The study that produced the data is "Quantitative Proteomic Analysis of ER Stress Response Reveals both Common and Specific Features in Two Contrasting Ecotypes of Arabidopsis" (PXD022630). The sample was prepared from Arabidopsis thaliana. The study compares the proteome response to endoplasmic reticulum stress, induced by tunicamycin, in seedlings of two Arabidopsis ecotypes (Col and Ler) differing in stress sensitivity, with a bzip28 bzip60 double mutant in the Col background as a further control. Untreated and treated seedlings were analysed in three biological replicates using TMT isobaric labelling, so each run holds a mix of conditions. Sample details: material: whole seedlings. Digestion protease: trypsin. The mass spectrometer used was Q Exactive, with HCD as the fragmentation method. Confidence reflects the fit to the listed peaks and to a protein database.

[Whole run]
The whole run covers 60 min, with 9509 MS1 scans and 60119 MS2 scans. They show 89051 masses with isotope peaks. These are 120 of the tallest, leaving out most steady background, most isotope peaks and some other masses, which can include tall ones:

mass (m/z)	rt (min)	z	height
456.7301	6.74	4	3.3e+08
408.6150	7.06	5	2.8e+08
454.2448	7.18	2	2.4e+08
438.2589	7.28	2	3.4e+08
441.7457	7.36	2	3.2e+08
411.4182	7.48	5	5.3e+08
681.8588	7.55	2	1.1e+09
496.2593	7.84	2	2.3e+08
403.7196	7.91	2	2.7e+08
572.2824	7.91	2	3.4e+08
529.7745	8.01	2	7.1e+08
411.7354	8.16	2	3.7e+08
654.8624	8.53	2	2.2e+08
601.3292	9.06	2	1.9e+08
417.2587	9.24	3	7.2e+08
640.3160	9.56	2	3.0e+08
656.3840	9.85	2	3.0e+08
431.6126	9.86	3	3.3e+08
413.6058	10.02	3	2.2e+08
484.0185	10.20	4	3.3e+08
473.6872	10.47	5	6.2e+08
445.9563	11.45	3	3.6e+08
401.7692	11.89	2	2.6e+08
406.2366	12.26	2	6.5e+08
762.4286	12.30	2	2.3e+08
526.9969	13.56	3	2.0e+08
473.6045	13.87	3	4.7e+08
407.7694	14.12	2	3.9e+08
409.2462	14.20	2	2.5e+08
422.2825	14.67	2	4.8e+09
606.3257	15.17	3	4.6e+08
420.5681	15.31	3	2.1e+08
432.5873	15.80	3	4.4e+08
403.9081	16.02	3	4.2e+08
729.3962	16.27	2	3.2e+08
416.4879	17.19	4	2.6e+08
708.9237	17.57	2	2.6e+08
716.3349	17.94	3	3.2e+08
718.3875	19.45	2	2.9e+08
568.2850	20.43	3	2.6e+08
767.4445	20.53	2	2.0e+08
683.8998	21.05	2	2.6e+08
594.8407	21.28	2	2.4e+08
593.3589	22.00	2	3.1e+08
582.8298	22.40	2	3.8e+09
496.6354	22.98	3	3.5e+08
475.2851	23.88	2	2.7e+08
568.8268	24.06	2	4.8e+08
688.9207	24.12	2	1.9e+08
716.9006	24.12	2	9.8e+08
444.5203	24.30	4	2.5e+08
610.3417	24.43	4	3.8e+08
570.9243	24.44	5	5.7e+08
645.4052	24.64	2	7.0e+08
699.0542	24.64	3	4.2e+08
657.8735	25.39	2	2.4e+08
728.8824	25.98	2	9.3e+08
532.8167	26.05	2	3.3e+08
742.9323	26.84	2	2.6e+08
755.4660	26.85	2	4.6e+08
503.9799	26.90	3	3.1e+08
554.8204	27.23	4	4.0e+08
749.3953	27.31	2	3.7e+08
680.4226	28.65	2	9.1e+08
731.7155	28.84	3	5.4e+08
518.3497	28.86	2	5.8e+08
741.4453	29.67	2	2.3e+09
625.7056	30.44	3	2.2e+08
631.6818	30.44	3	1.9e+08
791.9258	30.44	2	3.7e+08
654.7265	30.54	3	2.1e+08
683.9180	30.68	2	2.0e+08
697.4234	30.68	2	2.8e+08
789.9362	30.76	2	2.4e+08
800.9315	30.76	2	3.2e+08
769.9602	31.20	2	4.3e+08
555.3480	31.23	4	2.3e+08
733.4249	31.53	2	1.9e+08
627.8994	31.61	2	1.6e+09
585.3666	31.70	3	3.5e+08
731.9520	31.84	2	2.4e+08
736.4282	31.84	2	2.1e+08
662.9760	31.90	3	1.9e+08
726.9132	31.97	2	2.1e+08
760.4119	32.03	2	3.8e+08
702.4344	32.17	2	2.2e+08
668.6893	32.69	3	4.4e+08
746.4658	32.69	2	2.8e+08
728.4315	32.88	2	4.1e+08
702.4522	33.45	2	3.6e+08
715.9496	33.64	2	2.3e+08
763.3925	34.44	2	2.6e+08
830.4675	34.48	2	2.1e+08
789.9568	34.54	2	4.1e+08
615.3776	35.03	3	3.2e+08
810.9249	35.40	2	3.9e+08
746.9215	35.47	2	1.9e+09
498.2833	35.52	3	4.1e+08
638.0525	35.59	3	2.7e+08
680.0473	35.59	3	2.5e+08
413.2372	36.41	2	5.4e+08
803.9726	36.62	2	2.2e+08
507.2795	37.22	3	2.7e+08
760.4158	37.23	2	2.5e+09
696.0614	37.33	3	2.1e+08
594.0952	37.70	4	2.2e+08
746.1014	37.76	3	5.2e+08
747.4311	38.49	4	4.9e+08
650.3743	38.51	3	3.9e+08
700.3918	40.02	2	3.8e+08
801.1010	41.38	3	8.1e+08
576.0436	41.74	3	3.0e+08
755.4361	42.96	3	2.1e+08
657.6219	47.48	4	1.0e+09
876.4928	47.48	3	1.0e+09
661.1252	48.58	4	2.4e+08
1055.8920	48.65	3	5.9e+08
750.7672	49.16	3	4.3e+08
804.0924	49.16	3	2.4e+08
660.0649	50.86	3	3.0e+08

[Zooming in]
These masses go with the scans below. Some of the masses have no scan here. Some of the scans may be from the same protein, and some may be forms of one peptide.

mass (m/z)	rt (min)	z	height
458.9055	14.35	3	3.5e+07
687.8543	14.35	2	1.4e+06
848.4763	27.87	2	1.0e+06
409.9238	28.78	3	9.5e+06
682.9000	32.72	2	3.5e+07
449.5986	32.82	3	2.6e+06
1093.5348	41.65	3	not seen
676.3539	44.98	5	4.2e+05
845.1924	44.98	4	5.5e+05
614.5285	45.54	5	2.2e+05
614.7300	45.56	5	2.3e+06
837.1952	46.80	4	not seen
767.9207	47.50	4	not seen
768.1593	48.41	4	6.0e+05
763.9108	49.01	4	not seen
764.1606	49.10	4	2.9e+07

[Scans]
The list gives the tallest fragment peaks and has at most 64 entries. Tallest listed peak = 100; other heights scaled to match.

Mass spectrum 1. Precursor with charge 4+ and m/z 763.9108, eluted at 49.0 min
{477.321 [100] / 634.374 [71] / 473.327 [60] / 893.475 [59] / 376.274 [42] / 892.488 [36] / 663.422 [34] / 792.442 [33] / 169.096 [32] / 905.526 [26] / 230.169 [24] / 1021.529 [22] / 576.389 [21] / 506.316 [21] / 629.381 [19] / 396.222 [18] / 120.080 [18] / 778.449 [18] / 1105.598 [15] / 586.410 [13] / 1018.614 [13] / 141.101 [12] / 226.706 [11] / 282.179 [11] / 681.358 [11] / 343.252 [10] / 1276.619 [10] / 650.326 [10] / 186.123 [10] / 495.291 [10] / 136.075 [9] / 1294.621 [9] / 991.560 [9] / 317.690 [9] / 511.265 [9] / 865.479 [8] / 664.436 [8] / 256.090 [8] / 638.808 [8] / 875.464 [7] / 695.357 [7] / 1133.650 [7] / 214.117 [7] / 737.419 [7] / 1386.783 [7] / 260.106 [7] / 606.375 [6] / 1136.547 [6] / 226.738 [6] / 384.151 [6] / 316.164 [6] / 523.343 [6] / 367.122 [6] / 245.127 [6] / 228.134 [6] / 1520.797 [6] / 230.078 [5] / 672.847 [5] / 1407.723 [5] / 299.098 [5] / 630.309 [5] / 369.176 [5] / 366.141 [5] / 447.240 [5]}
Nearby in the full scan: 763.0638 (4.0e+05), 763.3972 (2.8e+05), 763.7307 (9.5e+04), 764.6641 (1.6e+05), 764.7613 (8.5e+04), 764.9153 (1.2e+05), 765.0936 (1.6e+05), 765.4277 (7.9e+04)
Assignments:
376.274: y1+
477.321: y2+
576.389: y3+
663.422: y4+
778.449: y5+
892.488: y6+
991.560: y7+
1105.598: y8+
1386.783: y11+
343.252: b1+
506.316: b2+
634.374: b3+
893.475: b5+
1021.529: b6+
875.464: b5-H2O+
1276.619: b9-NH3+
606.375: a3+
865.479: a5+
141.101: int. PA-CO
169.096: int. PA
186.123: int. NV-CO
214.117: int. NV
228.134: int. IN
230.078: int. ND
245.127: int. FP
260.106: int. QM
282.179: int. PAI
316.164: int. FPA
396.222: int. PAIN
495.291: int. PAINV
120.080: immonium F
136.075: immonium Y
230.169: intact tag
664.436: y4+ isotope
Ranking:
#1 (tmt)-LYQMQQNGTLLFPAINVNDSVTK(tmt) (prob. 90%)

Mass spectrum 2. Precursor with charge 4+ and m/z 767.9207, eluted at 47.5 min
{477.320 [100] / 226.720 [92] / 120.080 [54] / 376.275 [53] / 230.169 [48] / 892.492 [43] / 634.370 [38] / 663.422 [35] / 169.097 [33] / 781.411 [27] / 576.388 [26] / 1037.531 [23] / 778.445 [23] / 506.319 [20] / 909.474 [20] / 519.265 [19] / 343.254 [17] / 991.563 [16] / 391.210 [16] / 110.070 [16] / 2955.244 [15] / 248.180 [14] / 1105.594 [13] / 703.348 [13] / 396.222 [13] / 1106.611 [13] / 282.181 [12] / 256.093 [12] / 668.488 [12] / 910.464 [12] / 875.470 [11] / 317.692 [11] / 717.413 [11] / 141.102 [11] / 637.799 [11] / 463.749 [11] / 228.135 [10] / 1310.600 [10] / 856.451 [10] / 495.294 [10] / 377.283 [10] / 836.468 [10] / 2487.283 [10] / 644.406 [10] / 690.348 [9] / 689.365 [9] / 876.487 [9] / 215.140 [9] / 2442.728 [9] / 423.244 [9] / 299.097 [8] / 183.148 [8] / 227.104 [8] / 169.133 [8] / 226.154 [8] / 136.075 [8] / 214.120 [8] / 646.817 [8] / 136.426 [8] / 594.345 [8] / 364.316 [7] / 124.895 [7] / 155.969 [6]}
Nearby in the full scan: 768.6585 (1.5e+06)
Compared with scan 1, this peptide measures about 16.04 Da heavier. The peaks in common include that scan's y1+, y2+, y3+, y4+, y5+, y6+, y7+ and y8+.
Assignments:
376.275: y1+
477.320: y2+
576.388: y3+
663.422: y4+
778.445: y5+
892.492: y6+
991.563: y7+
1105.594: y8+
343.254: b1+
506.319: b2+
634.370: b3+
781.411: b4+
909.474: b5+
1037.531: b6+
875.470: y6-NH3+
717.413: b4-CH4SO+
141.102: int. PA-CO
169.097: int. PA
214.120: int. NV
215.140: int. TL
228.135: int. IN
282.181: int. PAI
396.222: int. PAIN
495.294: int. PAINV
120.080: immonium F
136.075: immonium Y
230.169: intact tag
377.283: y1+ isotope
876.487: y6-NH3+ isotope
910.464: b5+ isotope
1106.611: y8+ isotope
Ranking:
#1 (tmt)-LYQM(ox)QQNGTLLFPAINVNDSVTK(tmt) (prob. 90%)

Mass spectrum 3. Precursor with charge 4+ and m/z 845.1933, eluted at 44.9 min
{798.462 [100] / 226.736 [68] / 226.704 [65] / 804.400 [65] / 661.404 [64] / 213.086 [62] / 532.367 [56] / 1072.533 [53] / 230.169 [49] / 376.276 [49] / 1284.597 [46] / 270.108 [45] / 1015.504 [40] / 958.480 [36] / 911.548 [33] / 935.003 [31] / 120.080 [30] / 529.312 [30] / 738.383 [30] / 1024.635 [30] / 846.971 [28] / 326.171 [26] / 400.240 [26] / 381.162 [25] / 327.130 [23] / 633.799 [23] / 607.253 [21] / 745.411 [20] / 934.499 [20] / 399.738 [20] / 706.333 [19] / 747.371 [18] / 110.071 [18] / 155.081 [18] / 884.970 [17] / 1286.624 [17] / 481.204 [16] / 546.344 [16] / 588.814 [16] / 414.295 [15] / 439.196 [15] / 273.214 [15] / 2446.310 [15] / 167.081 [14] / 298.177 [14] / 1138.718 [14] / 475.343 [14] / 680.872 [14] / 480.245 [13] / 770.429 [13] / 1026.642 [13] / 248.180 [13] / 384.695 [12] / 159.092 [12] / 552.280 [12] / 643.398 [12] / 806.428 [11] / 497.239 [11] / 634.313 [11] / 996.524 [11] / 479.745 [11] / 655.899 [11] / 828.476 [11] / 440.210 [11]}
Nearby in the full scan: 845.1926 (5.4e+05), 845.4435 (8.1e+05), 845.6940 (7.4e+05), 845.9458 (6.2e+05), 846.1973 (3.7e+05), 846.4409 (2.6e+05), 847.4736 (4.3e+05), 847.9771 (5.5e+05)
Assignments:
376.276: y1+
475.343: y2+
532.367: y3+
661.404: y4+
798.462: y5+
399.738: y5++
911.548: y6+
1024.635: y7+
884.970: y15++
934.499: y16++
414.295: b2+
529.312: b3+
747.371: b4+
804.400: b5+
958.480: b7+
1015.504: b8+
1072.533: b9+
1284.597: b11+
643.398: y4-H2O+
273.214: a1+
155.081: int. GP
213.086: int. PD
270.108: int. GPD
326.171: int. PDL
327.130: int. GGPD
481.204: int. PGGGPD
110.071: immonium H
159.092: immonium W
230.169: intact tag
935.003: y16++ isotope
Ranking:
#1 (tmt)-ALDW(diox)GPGGGPDLIVDDGGDATLLIHEGVK(tmt) (prob. 90%)

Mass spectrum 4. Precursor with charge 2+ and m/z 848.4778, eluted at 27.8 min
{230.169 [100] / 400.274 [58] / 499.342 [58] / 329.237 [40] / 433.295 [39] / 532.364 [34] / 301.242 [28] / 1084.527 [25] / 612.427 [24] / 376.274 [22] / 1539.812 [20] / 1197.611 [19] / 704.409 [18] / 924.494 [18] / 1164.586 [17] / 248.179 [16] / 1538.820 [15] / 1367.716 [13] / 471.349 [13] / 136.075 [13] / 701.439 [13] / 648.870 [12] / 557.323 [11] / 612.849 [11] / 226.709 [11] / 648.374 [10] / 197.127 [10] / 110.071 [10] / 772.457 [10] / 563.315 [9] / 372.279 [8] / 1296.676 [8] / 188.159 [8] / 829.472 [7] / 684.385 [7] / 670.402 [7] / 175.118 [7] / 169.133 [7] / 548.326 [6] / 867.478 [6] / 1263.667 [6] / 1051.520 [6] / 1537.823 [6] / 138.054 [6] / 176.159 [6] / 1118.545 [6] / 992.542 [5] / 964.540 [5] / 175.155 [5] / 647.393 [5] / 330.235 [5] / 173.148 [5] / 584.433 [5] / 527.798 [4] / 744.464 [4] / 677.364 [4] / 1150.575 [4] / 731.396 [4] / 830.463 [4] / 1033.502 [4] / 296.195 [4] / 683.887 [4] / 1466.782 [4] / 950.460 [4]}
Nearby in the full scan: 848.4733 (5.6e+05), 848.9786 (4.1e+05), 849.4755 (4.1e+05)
Assignments:
376.274: y1+
433.295: y2+
532.364: y3+
647.393: y4+
704.409: y5+
867.478: y6+
924.494: y7+
1084.527: y8+
1197.611: y9+
1296.676: y10+
1367.716: y11+
329.237: b1+
400.274: b2+
499.342: b3+
612.427: b4+
772.457: b5+
829.472: b6+
992.542: b7+
1164.586: b9+
1263.667: b10+
301.242: a1+
372.279: a2+
471.349: a3+
584.433: a4+
744.464: a5+
964.540: a7+
136.075: immonium Y
230.169: intact tag
330.235: b1+ isotope
830.463: b6+ isotope
Ranking:
#1 (tmt)-VAVIC(cam)GYGDVGK(tmt) (prob. 99%)

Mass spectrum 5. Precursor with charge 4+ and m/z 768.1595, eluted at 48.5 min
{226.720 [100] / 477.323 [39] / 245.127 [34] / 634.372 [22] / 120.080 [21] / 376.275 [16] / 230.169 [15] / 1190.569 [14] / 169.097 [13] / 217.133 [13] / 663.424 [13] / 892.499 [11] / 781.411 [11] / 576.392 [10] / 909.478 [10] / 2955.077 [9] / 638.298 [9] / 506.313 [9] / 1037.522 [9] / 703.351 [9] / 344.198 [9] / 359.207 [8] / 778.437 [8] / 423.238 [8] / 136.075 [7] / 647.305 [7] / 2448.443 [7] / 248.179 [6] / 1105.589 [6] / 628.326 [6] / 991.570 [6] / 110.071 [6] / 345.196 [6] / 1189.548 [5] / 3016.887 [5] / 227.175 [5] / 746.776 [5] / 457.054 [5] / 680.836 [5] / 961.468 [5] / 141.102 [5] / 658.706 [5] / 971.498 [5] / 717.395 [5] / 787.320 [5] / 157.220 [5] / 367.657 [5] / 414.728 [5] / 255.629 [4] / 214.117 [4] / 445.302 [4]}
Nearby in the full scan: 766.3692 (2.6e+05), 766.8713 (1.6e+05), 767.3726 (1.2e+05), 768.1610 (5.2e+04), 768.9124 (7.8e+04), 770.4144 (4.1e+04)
Relative to scan 2, the neutral mass is about 0.96 Da heavier. Recurring here: that scan's y1+, y2+, y3+, y4+, y5+, y6+, y7+ and y8+.
Assignments:
376.275: y1+
477.323: y2+
576.392: y3+
663.424: y4+
778.437: y5+
892.499: y6+
991.570: y7+
1105.589: y8+
506.313: b2+
634.372: b3+
781.411: b4+
909.478: b5+
1037.522: b6+
230.169: y2-H2O++
120.080: immonium F
136.075: immonium Y
Ranking:
#1 (tmt)-LYQM(ox)QQN(deam)GTLLFPAINVNDSVTK(tmt) (prob. 85%)
#2 (tmt)-LYQM(ox)QQNGTLLFPAIN(deam)VNDSVTK(tmt) (prob. 5%)

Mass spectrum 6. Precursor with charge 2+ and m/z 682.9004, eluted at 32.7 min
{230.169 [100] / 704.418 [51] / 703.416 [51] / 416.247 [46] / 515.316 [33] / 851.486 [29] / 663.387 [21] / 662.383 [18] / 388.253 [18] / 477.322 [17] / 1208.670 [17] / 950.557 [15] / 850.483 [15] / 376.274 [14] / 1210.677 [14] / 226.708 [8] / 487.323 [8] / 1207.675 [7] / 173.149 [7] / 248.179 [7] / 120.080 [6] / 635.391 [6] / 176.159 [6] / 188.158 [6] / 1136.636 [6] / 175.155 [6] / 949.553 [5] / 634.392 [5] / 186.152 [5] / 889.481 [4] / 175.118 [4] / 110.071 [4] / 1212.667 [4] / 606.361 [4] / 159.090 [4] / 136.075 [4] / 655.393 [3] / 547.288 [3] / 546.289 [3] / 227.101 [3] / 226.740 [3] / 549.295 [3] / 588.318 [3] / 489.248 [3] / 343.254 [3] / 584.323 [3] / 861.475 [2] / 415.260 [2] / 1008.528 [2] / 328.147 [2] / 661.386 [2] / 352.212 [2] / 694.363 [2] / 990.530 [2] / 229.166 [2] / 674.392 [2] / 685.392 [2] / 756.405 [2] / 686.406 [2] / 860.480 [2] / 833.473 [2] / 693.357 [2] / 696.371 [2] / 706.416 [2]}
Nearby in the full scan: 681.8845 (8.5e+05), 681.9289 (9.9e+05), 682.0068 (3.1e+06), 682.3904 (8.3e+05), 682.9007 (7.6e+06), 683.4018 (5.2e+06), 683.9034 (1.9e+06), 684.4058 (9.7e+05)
Assignments:
376.274: y1+
477.322: y2+
606.361: y3+
703.416: y4+
352.212: y4++
850.483: y5+
949.553: y6+
416.247: b1+
515.316: b2+
662.383: b3+
388.253: a1+
487.323: a2+
634.392: a3+
674.392: precursor-NH3++
328.147: int. PET
120.080: immonium F
159.090: immonium W
230.169: intact tag
Ranking:
#1 (tmt)-WVFPETK(tmt) (prob. 99%)

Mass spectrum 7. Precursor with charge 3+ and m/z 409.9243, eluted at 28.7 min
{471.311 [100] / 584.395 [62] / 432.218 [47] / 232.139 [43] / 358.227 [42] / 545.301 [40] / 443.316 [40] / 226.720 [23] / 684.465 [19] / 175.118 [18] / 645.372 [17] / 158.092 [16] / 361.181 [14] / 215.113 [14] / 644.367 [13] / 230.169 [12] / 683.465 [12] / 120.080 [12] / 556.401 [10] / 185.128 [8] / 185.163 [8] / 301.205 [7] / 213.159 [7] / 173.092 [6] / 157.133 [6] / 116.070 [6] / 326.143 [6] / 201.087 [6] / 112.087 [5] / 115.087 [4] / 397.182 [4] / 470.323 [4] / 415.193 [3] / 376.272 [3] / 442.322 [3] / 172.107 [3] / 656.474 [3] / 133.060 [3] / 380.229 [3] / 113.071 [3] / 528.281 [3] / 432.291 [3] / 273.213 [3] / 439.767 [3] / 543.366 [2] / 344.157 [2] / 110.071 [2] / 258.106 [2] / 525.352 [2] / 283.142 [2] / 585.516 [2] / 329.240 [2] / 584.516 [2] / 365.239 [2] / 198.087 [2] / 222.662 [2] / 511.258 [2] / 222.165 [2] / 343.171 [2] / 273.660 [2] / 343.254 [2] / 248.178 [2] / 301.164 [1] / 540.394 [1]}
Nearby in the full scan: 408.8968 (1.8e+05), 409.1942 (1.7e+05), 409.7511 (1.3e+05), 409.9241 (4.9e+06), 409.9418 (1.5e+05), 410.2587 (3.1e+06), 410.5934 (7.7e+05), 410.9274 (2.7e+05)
Assignments:
175.118: y1+
232.139: y2+
361.181: y3+
432.218: y4+
545.301: y5+
644.367: y6+
301.205: b1+
358.227: b2+
471.311: b3+
584.395: b4+
683.465: b5+
158.092: y1-NH3+
215.113: y2-NH3+
343.171: y3-H2O+
344.157: y3-NH3+
415.193: y4-NH3+
528.281: y5-NH3+
273.213: a1+
443.316: a3+
556.401: a4+
157.133: int. LA-CO
173.092: int. AE-CO
185.128: int. LA
185.163: int. IV-CO
201.087: int. AE
213.159: int. IV
258.106: int. AEG
112.087: immonium R-NH3
230.169: intact tag
Ranking:
#1 (tmt)-AGIIVLAEGR (prob. 99%)

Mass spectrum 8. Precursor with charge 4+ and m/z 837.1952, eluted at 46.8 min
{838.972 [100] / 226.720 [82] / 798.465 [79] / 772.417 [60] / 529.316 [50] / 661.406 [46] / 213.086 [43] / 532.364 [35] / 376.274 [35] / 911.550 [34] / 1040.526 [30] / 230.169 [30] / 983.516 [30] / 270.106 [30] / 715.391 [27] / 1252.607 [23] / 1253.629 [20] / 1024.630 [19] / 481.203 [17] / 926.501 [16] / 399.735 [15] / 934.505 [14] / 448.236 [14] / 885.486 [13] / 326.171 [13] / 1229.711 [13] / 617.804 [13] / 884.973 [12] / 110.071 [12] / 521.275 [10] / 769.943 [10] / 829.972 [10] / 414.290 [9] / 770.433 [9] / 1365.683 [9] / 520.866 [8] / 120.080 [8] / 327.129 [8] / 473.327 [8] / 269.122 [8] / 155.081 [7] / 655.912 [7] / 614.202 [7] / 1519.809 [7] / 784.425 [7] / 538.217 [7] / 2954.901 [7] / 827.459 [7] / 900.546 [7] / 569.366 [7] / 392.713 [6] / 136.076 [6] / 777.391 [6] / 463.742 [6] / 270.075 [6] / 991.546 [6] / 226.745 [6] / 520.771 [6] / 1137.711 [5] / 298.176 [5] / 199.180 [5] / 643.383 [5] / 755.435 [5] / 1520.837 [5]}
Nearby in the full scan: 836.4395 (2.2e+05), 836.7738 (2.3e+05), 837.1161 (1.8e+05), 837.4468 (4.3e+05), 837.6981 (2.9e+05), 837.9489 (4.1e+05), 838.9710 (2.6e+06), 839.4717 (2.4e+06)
Relative to scan 3, the neutral mass is about 31.99 Da lighter. The peaks in common include that scan's y3+, y4+, y5+, y5++, y6+, y7+, y15++ and y16++. Shifted by that mass: scan 3's b4+ to 715.391, b5+ to 772.417, b7+ to 926.501, b8+ to 983.516, b9+ to 1040.526.
Assignments:
376.274: y1+
532.364: y3+
661.406: y4+
798.465: y5+
399.735: y5++
911.550: y6+
1024.630: y7+
1137.711: y8+
569.366: y8++
769.943: y13++
827.459: y14++
884.973: y15++
934.505: y16++
414.290: b2+
529.316: b3+
715.391: b4+
772.417: b5+
926.501: b7+
983.516: b8+
1040.526: b9+
1252.607: b11+
1365.683: b12+
643.383: y4-H2O+
1520.837: y13-H2O+
155.081: int. GP
213.086: int. PD
269.122: int. GPGG
270.106: int. GPD
326.171: int. PDL
327.129: int. GGPD
481.203: int. PGGGPD
110.071: immonium H
230.169: intact tag
770.433: y13++ isotope
885.486: y15++ isotope
1253.629: b11+ isotope
Ranking:
#1 (tmt)-ALDWGPGGGPDLIVDDGGDATLLIHEGVK(tmt) (prob. 99%)

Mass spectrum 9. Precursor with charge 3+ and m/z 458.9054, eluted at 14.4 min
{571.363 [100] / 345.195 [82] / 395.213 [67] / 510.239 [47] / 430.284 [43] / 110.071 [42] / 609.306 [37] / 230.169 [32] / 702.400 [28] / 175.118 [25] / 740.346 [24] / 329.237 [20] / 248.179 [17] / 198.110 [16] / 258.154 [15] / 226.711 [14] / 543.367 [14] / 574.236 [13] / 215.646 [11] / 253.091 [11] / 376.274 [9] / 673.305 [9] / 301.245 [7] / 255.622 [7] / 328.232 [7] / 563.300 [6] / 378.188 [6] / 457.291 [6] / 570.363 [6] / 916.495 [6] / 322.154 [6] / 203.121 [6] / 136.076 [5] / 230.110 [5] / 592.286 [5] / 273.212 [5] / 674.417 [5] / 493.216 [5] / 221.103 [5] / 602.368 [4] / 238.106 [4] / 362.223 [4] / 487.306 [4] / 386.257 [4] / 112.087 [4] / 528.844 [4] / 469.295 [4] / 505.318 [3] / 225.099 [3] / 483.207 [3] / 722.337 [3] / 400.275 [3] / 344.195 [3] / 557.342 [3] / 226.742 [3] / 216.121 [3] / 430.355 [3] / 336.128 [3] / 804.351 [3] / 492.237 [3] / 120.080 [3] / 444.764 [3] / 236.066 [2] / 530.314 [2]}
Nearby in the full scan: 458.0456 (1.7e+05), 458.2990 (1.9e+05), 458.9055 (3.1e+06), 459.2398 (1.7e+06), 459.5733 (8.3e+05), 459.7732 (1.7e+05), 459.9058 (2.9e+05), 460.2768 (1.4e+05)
Assignments:
175.118: y1+
322.154: y2+
230.110: y3++
574.236: y4+
673.305: y5+
804.351: y6+
345.195: b1+
571.363: b3+
702.400: b4+
916.495: b6+
258.154: y2-CH4SO+
395.213: y3-CH4SO+
198.110: y3-CH4SO++
510.239: y4-CH4SO+
609.306: y5-CH4SO+
740.346: y6-CH4SO+
430.284: a2+
543.367: a3+
674.417: a4+
225.099: int. DH-CO
253.091: int. DH
344.195: int. IMV
483.207: int. MVDH
110.071: immonium H
112.087: immonium R-NH3
230.169: intact tag
Ranking:
#1 (tmt)-DIIMVDHM(ox)R (prob. 99%)

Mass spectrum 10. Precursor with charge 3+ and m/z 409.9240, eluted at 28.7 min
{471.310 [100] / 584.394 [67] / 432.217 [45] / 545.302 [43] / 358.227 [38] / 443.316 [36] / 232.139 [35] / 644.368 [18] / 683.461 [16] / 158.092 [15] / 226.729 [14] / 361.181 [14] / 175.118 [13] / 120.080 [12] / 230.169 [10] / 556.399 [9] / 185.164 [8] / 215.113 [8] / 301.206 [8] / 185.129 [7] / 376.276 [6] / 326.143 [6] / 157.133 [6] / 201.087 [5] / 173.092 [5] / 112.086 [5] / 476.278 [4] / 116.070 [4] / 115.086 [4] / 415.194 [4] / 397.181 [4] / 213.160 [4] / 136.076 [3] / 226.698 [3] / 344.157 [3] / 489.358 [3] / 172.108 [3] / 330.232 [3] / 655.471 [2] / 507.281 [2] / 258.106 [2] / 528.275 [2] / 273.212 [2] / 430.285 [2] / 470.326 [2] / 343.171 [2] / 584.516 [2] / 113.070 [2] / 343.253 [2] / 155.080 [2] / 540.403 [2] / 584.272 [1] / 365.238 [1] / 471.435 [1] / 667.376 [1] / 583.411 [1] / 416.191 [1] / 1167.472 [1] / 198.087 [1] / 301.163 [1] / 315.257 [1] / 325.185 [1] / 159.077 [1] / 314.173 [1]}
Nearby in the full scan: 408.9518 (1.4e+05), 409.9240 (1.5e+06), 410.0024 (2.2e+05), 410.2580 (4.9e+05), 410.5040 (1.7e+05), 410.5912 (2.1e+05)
Same precursor as scan 7 and at about the same time. Shared peaks include that scan's b4+, b5+, y1+, y2+, y3+, y4+, y5+ and y6+.
Assignments:
175.118: y1+
232.139: y2+
361.181: y3+
432.217: y4+
545.302: y5+
644.368: y6+
301.206: b1+
358.227: b2+
471.310: b3+
584.394: b4+
683.461: b5+
158.092: y1-NH3+
215.113: y2-NH3+
343.171: y3-H2O+
344.157: y3-NH3+
415.194: y4-NH3+
528.275: y5-NH3+
314.173: y6-NH3++
273.212: a1+
330.232: a2+
443.316: a3+
556.399: a4+
655.471: a5+
157.133: int. LA-CO
173.092: int. AE-CO
185.129: int. LA
185.164: int. IV-CO
201.087: int. AE
213.160: int. IV
258.106: int. AEG
112.086: immonium R-NH3
230.169: intact tag
416.191: y4-NH3+ isotope
Ranking:
#1 (tmt)-AGIIVLAEGR (prob. 99%)

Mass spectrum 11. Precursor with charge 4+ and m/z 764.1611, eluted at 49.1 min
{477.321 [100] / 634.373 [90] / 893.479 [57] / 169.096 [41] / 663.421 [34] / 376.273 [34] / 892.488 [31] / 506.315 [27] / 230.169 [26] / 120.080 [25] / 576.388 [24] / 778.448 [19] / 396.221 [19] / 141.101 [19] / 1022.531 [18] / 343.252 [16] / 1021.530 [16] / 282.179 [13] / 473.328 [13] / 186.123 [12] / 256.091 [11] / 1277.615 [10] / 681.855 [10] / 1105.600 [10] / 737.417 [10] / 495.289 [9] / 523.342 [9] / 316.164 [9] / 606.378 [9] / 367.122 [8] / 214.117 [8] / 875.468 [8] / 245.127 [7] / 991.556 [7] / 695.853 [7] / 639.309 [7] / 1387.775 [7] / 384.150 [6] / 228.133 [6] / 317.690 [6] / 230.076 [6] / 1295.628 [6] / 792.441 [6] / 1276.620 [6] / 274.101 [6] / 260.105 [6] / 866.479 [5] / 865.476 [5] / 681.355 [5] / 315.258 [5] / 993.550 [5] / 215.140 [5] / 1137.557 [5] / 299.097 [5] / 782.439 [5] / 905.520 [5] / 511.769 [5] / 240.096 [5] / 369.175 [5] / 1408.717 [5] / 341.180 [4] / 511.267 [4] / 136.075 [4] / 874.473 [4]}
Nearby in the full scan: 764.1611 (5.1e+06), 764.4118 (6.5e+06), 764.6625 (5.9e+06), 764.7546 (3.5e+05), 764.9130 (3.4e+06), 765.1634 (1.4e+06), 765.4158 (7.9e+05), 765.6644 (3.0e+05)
Compared with scan 1, the neutral mass is about 1.00 Da heavier. The peaks in common include scan 1's y1+, y2+, y3+, y4+, y5+, y6+, y7+ and y8+.
Assignments:
376.273: y1+
477.321: y2+
576.388: y3+
663.421: y4+
778.448: y5+
892.488: y6+
991.556: y7+
1105.600: y8+
343.252: b1+
506.315: b2+
634.373: b3+
893.479: b5+
1021.530: b6+
874.473: y6-H2O+
875.468: b5-H2O+
1276.620: b9-H2O+
315.258: a1+
606.378: a3+
865.476: a5+
141.101: int. PA-CO
169.096: int. PA
186.123: int. NV-CO
214.117: int. NV
215.140: int. TL
228.133: int. IN
230.076: int. ND
245.127: int. FP
256.091: int. N(deam)GT-H2O
260.105: int. QM
274.101: int. N(deam)GT
282.179: int. PAI
316.164: int. FPA
396.221: int. PAIN
495.289: int. PAINV
120.080: immonium F
136.075: immonium Y
230.169: intact tag
866.479: a5+ isotope
1022.531: b6+ isotope
Ranking:
#1 (tmt)-LYQMQQN(deam)GTLLFPAINVNDSVTK(tmt) (prob. 95%)

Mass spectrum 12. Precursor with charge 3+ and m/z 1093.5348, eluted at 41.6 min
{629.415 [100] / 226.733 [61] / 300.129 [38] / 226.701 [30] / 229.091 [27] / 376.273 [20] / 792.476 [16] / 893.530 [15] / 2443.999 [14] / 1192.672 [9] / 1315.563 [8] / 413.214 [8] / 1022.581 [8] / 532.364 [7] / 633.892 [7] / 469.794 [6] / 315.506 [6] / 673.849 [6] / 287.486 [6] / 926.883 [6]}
Assignments:
376.273: y1+
532.364: y3+
629.415: y4+
792.476: y5+
893.530: y6+
1022.581: y7+
1192.672: y9+
229.091: b2+
300.129: b3+
413.214: b4+
Ranking:
#1 NNAIVC(cam)NIGHFDNEIDM(ox)LGLETYPGVK(tmt) (prob. 90%)

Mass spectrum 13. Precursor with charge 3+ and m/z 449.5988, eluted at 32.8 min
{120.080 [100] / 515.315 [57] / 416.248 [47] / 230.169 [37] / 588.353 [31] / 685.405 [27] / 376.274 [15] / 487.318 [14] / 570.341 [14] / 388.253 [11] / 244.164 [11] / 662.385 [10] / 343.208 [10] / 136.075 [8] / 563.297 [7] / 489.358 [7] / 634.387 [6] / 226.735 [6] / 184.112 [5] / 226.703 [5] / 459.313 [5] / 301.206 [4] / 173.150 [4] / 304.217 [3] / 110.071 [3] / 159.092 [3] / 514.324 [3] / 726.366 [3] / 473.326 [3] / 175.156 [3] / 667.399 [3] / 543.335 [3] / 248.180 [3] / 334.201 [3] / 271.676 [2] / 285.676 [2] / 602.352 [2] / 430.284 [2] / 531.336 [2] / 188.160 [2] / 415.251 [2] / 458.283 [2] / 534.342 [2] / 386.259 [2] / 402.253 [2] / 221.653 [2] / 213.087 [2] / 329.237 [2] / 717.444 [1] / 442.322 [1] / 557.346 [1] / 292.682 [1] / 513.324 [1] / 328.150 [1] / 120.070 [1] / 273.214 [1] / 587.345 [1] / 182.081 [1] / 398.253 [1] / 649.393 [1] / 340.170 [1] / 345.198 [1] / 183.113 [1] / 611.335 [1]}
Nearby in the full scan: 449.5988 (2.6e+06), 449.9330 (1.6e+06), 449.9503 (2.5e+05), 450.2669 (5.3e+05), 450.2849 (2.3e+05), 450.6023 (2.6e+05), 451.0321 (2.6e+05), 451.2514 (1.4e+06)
Against scan 6, the neutral mass is about 18.01 Da lighter. Shared peaks include scan 6's b1+, b2+, b3+ and y1+. Moved by the same mass, divided by the ion's charge: scan 6's y2+ to 459.313, y3+ to 588.353, y4+ to 685.405, y4++ to 343.208.
Assignments:
376.274: y1+
459.313: y2+
588.353: y3+
685.405: y4+
343.208: y4++
416.248: b1+
515.315: b2+
662.385: b3+
570.341: y3-H2O+
285.676: y3-H2O++
667.399: y4-H2O+
334.201: y4-H2O++
388.253: a1+
487.318: a2+
634.387: a3+
213.087: int. ET(-h2o)
120.080: immonium F
159.092: immonium W
230.169: intact tag
Ranking:
#1 (tmt)-WVFPET(-h2o)K(tmt) (prob. 85%)

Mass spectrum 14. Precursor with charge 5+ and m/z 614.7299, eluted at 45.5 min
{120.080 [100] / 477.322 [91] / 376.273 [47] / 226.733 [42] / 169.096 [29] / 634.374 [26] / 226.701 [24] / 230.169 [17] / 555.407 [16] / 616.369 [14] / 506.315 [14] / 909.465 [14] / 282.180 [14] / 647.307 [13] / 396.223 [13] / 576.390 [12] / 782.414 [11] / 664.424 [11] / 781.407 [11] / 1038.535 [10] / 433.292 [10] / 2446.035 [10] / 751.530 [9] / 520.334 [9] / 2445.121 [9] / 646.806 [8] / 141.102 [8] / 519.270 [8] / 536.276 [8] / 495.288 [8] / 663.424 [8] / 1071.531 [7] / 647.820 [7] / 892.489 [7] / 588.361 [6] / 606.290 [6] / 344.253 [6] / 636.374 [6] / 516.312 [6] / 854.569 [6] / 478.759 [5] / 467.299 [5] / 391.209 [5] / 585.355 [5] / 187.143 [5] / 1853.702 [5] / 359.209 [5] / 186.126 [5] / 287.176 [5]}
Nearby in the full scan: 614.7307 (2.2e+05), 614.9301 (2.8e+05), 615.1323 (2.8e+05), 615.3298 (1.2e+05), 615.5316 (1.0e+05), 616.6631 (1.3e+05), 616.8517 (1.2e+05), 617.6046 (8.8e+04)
Same neutral mass as scan 5, in a different charge state, but 3 min earlier. Recurring here: that scan's b3+, b4+, b5+, y1+, y2+, y3+, y4+ and y6+.
Assignments:
376.273: y1+
477.322: y2+
576.390: y3+
663.424: y4+
892.489: y6+
506.315: b2+
634.374: b3+
781.407: b4+
909.465: b5+
141.102: int. PA-CO
169.096: int. PA
282.180: int. PAI
396.223: int. PAIN
495.288: int. PAINV
120.080: immonium F
230.169: intact tag
Ranking:
#1 (tmt)-LYQM(ox)QQN(deam)GTLLFPAINVNDSVTK(tmt) (prob. 70%)
#2 (tmt)-LYQM(ox)QQNGTLLFPAIN(deam)VNDSVTK(tmt) (prob. 15%)

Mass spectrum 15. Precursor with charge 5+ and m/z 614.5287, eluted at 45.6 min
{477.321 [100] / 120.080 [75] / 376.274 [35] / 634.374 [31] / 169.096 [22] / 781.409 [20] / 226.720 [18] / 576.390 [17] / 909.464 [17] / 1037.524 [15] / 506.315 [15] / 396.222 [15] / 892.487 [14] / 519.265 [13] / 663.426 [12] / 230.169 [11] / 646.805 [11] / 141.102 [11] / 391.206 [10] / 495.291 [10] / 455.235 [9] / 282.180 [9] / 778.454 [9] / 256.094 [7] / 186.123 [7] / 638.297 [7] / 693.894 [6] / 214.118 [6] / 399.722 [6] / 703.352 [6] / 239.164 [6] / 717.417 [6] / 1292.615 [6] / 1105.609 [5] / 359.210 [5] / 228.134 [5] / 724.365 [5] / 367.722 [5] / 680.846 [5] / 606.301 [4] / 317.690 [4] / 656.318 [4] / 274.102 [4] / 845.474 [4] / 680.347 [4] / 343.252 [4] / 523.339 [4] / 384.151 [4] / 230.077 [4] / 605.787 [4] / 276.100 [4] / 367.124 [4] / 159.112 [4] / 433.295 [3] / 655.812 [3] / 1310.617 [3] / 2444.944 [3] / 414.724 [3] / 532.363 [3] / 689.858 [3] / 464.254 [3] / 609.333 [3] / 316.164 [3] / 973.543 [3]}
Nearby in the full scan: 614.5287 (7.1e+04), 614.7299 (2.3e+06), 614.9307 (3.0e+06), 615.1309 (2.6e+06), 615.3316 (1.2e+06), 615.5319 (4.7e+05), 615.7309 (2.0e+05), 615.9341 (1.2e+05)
Same neutral mass as scan 2, at another charge, but 2 min earlier. Shared peaks include scan 2's b6+, y1+, y2+, y3+, y4+, y5+, y6+ and y8+.
Assignments:
376.274: y1+
477.321: y2+
239.164: y2++
576.390: y3+
663.426: y4+
778.454: y5+
892.487: y6+
1105.609: y8+
693.894: y11++
343.252: b1+
506.315: b2+
634.374: b3+
781.409: b4+
909.464: b5+
1037.524: b6+
973.543: y7-H2O+
717.417: b4-CH4SO+
845.474: b5-CH4SO+
1292.615: b9-NH3+
141.102: int. PA-CO
169.096: int. PA
186.123: int. NV-CO
214.118: int. NV
228.134: int. IN
230.077: int. ND
276.100: int. QM(ox)
282.180: int. PAI
316.164: int. FPA
396.222: int. PAIN
495.291: int. PAINV
609.333: int. PAINVN
120.080: immonium F
230.169: intact tag
Ranking:
#1 (tmt)-LYQM(ox)QQNGTLLFPAINVNDSVTK(tmt) (prob. 90%)

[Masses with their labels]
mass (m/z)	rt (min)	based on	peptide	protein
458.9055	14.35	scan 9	(tmt)-DIIMVDHM(ox)R	SAHH1 (or a close relative)
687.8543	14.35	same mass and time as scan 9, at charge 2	(tmt)-DIIMVDHM(ox)R	SAHH1 (or a close relative)
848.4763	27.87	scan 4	(tmt)-VAVIC(cam)GYGDVGK(tmt)	SAHH1 (or a close relative)
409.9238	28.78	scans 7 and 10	(tmt)-AGIIVLAEGR	SAHH1
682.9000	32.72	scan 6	(tmt)-WVFPETK(tmt)	SAHH1
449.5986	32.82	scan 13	(tmt)-WVFPET(-h2o)K(tmt)	SAHH1
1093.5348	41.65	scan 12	NNAIVC(cam)NIGHFDNEIDM(ox)LGLETYPGVK(tmt)	SAHH1 (or a close relative)
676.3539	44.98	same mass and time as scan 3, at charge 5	(tmt)-ALDW(diox)GPGGGPDLIVDDGGDATLLIHEGVK(tmt)	SAHH1 (or a close relative)
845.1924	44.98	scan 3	(tmt)-ALDW(diox)GPGGGPDLIVDDGGDATLLIHEGVK(tmt)	SAHH1 (or a close relative)
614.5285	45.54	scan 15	(tmt)-LYQM(ox)QQNGTLLFPAINVNDSVTK(tmt)	SAHH1
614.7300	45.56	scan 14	(tmt)-LYQM(ox)QQN(deam)GTLLFPAINVNDSVTK(tmt) (uncertain)	SAHH1
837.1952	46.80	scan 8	(tmt)-ALDWGPGGGPDLIVDDGGDATLLIHEGVK(tmt)	SAHH1 (or a close relative)
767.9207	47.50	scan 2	(tmt)-LYQM(ox)QQNGTLLFPAINVNDSVTK(tmt)	SAHH1
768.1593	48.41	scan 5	(tmt)-LYQM(ox)QQN(deam)GTLLFPAINVNDSVTK(tmt)	SAHH1
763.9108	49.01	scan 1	(tmt)-LYQMQQNGTLLFPAINVNDSVTK(tmt)	SAHH1
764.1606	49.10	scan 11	(tmt)-LYQMQQN(deam)GTLLFPAINVNDSVTK(tmt)	SAHH1

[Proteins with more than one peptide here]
- Scans 1, 2, 3, 4, 5, 6, 7, 8, 9, 10, 11, 12, 13, 14 and 15: 7 peptides of Adenosylhomocysteinase 1 (SAHH1, O23255). These scans cover residues 124-152, 213-235, 264-275, 329-337, 341-367 and 378-394 of its 485 residues. 4 of the peptides could also come from a close relative.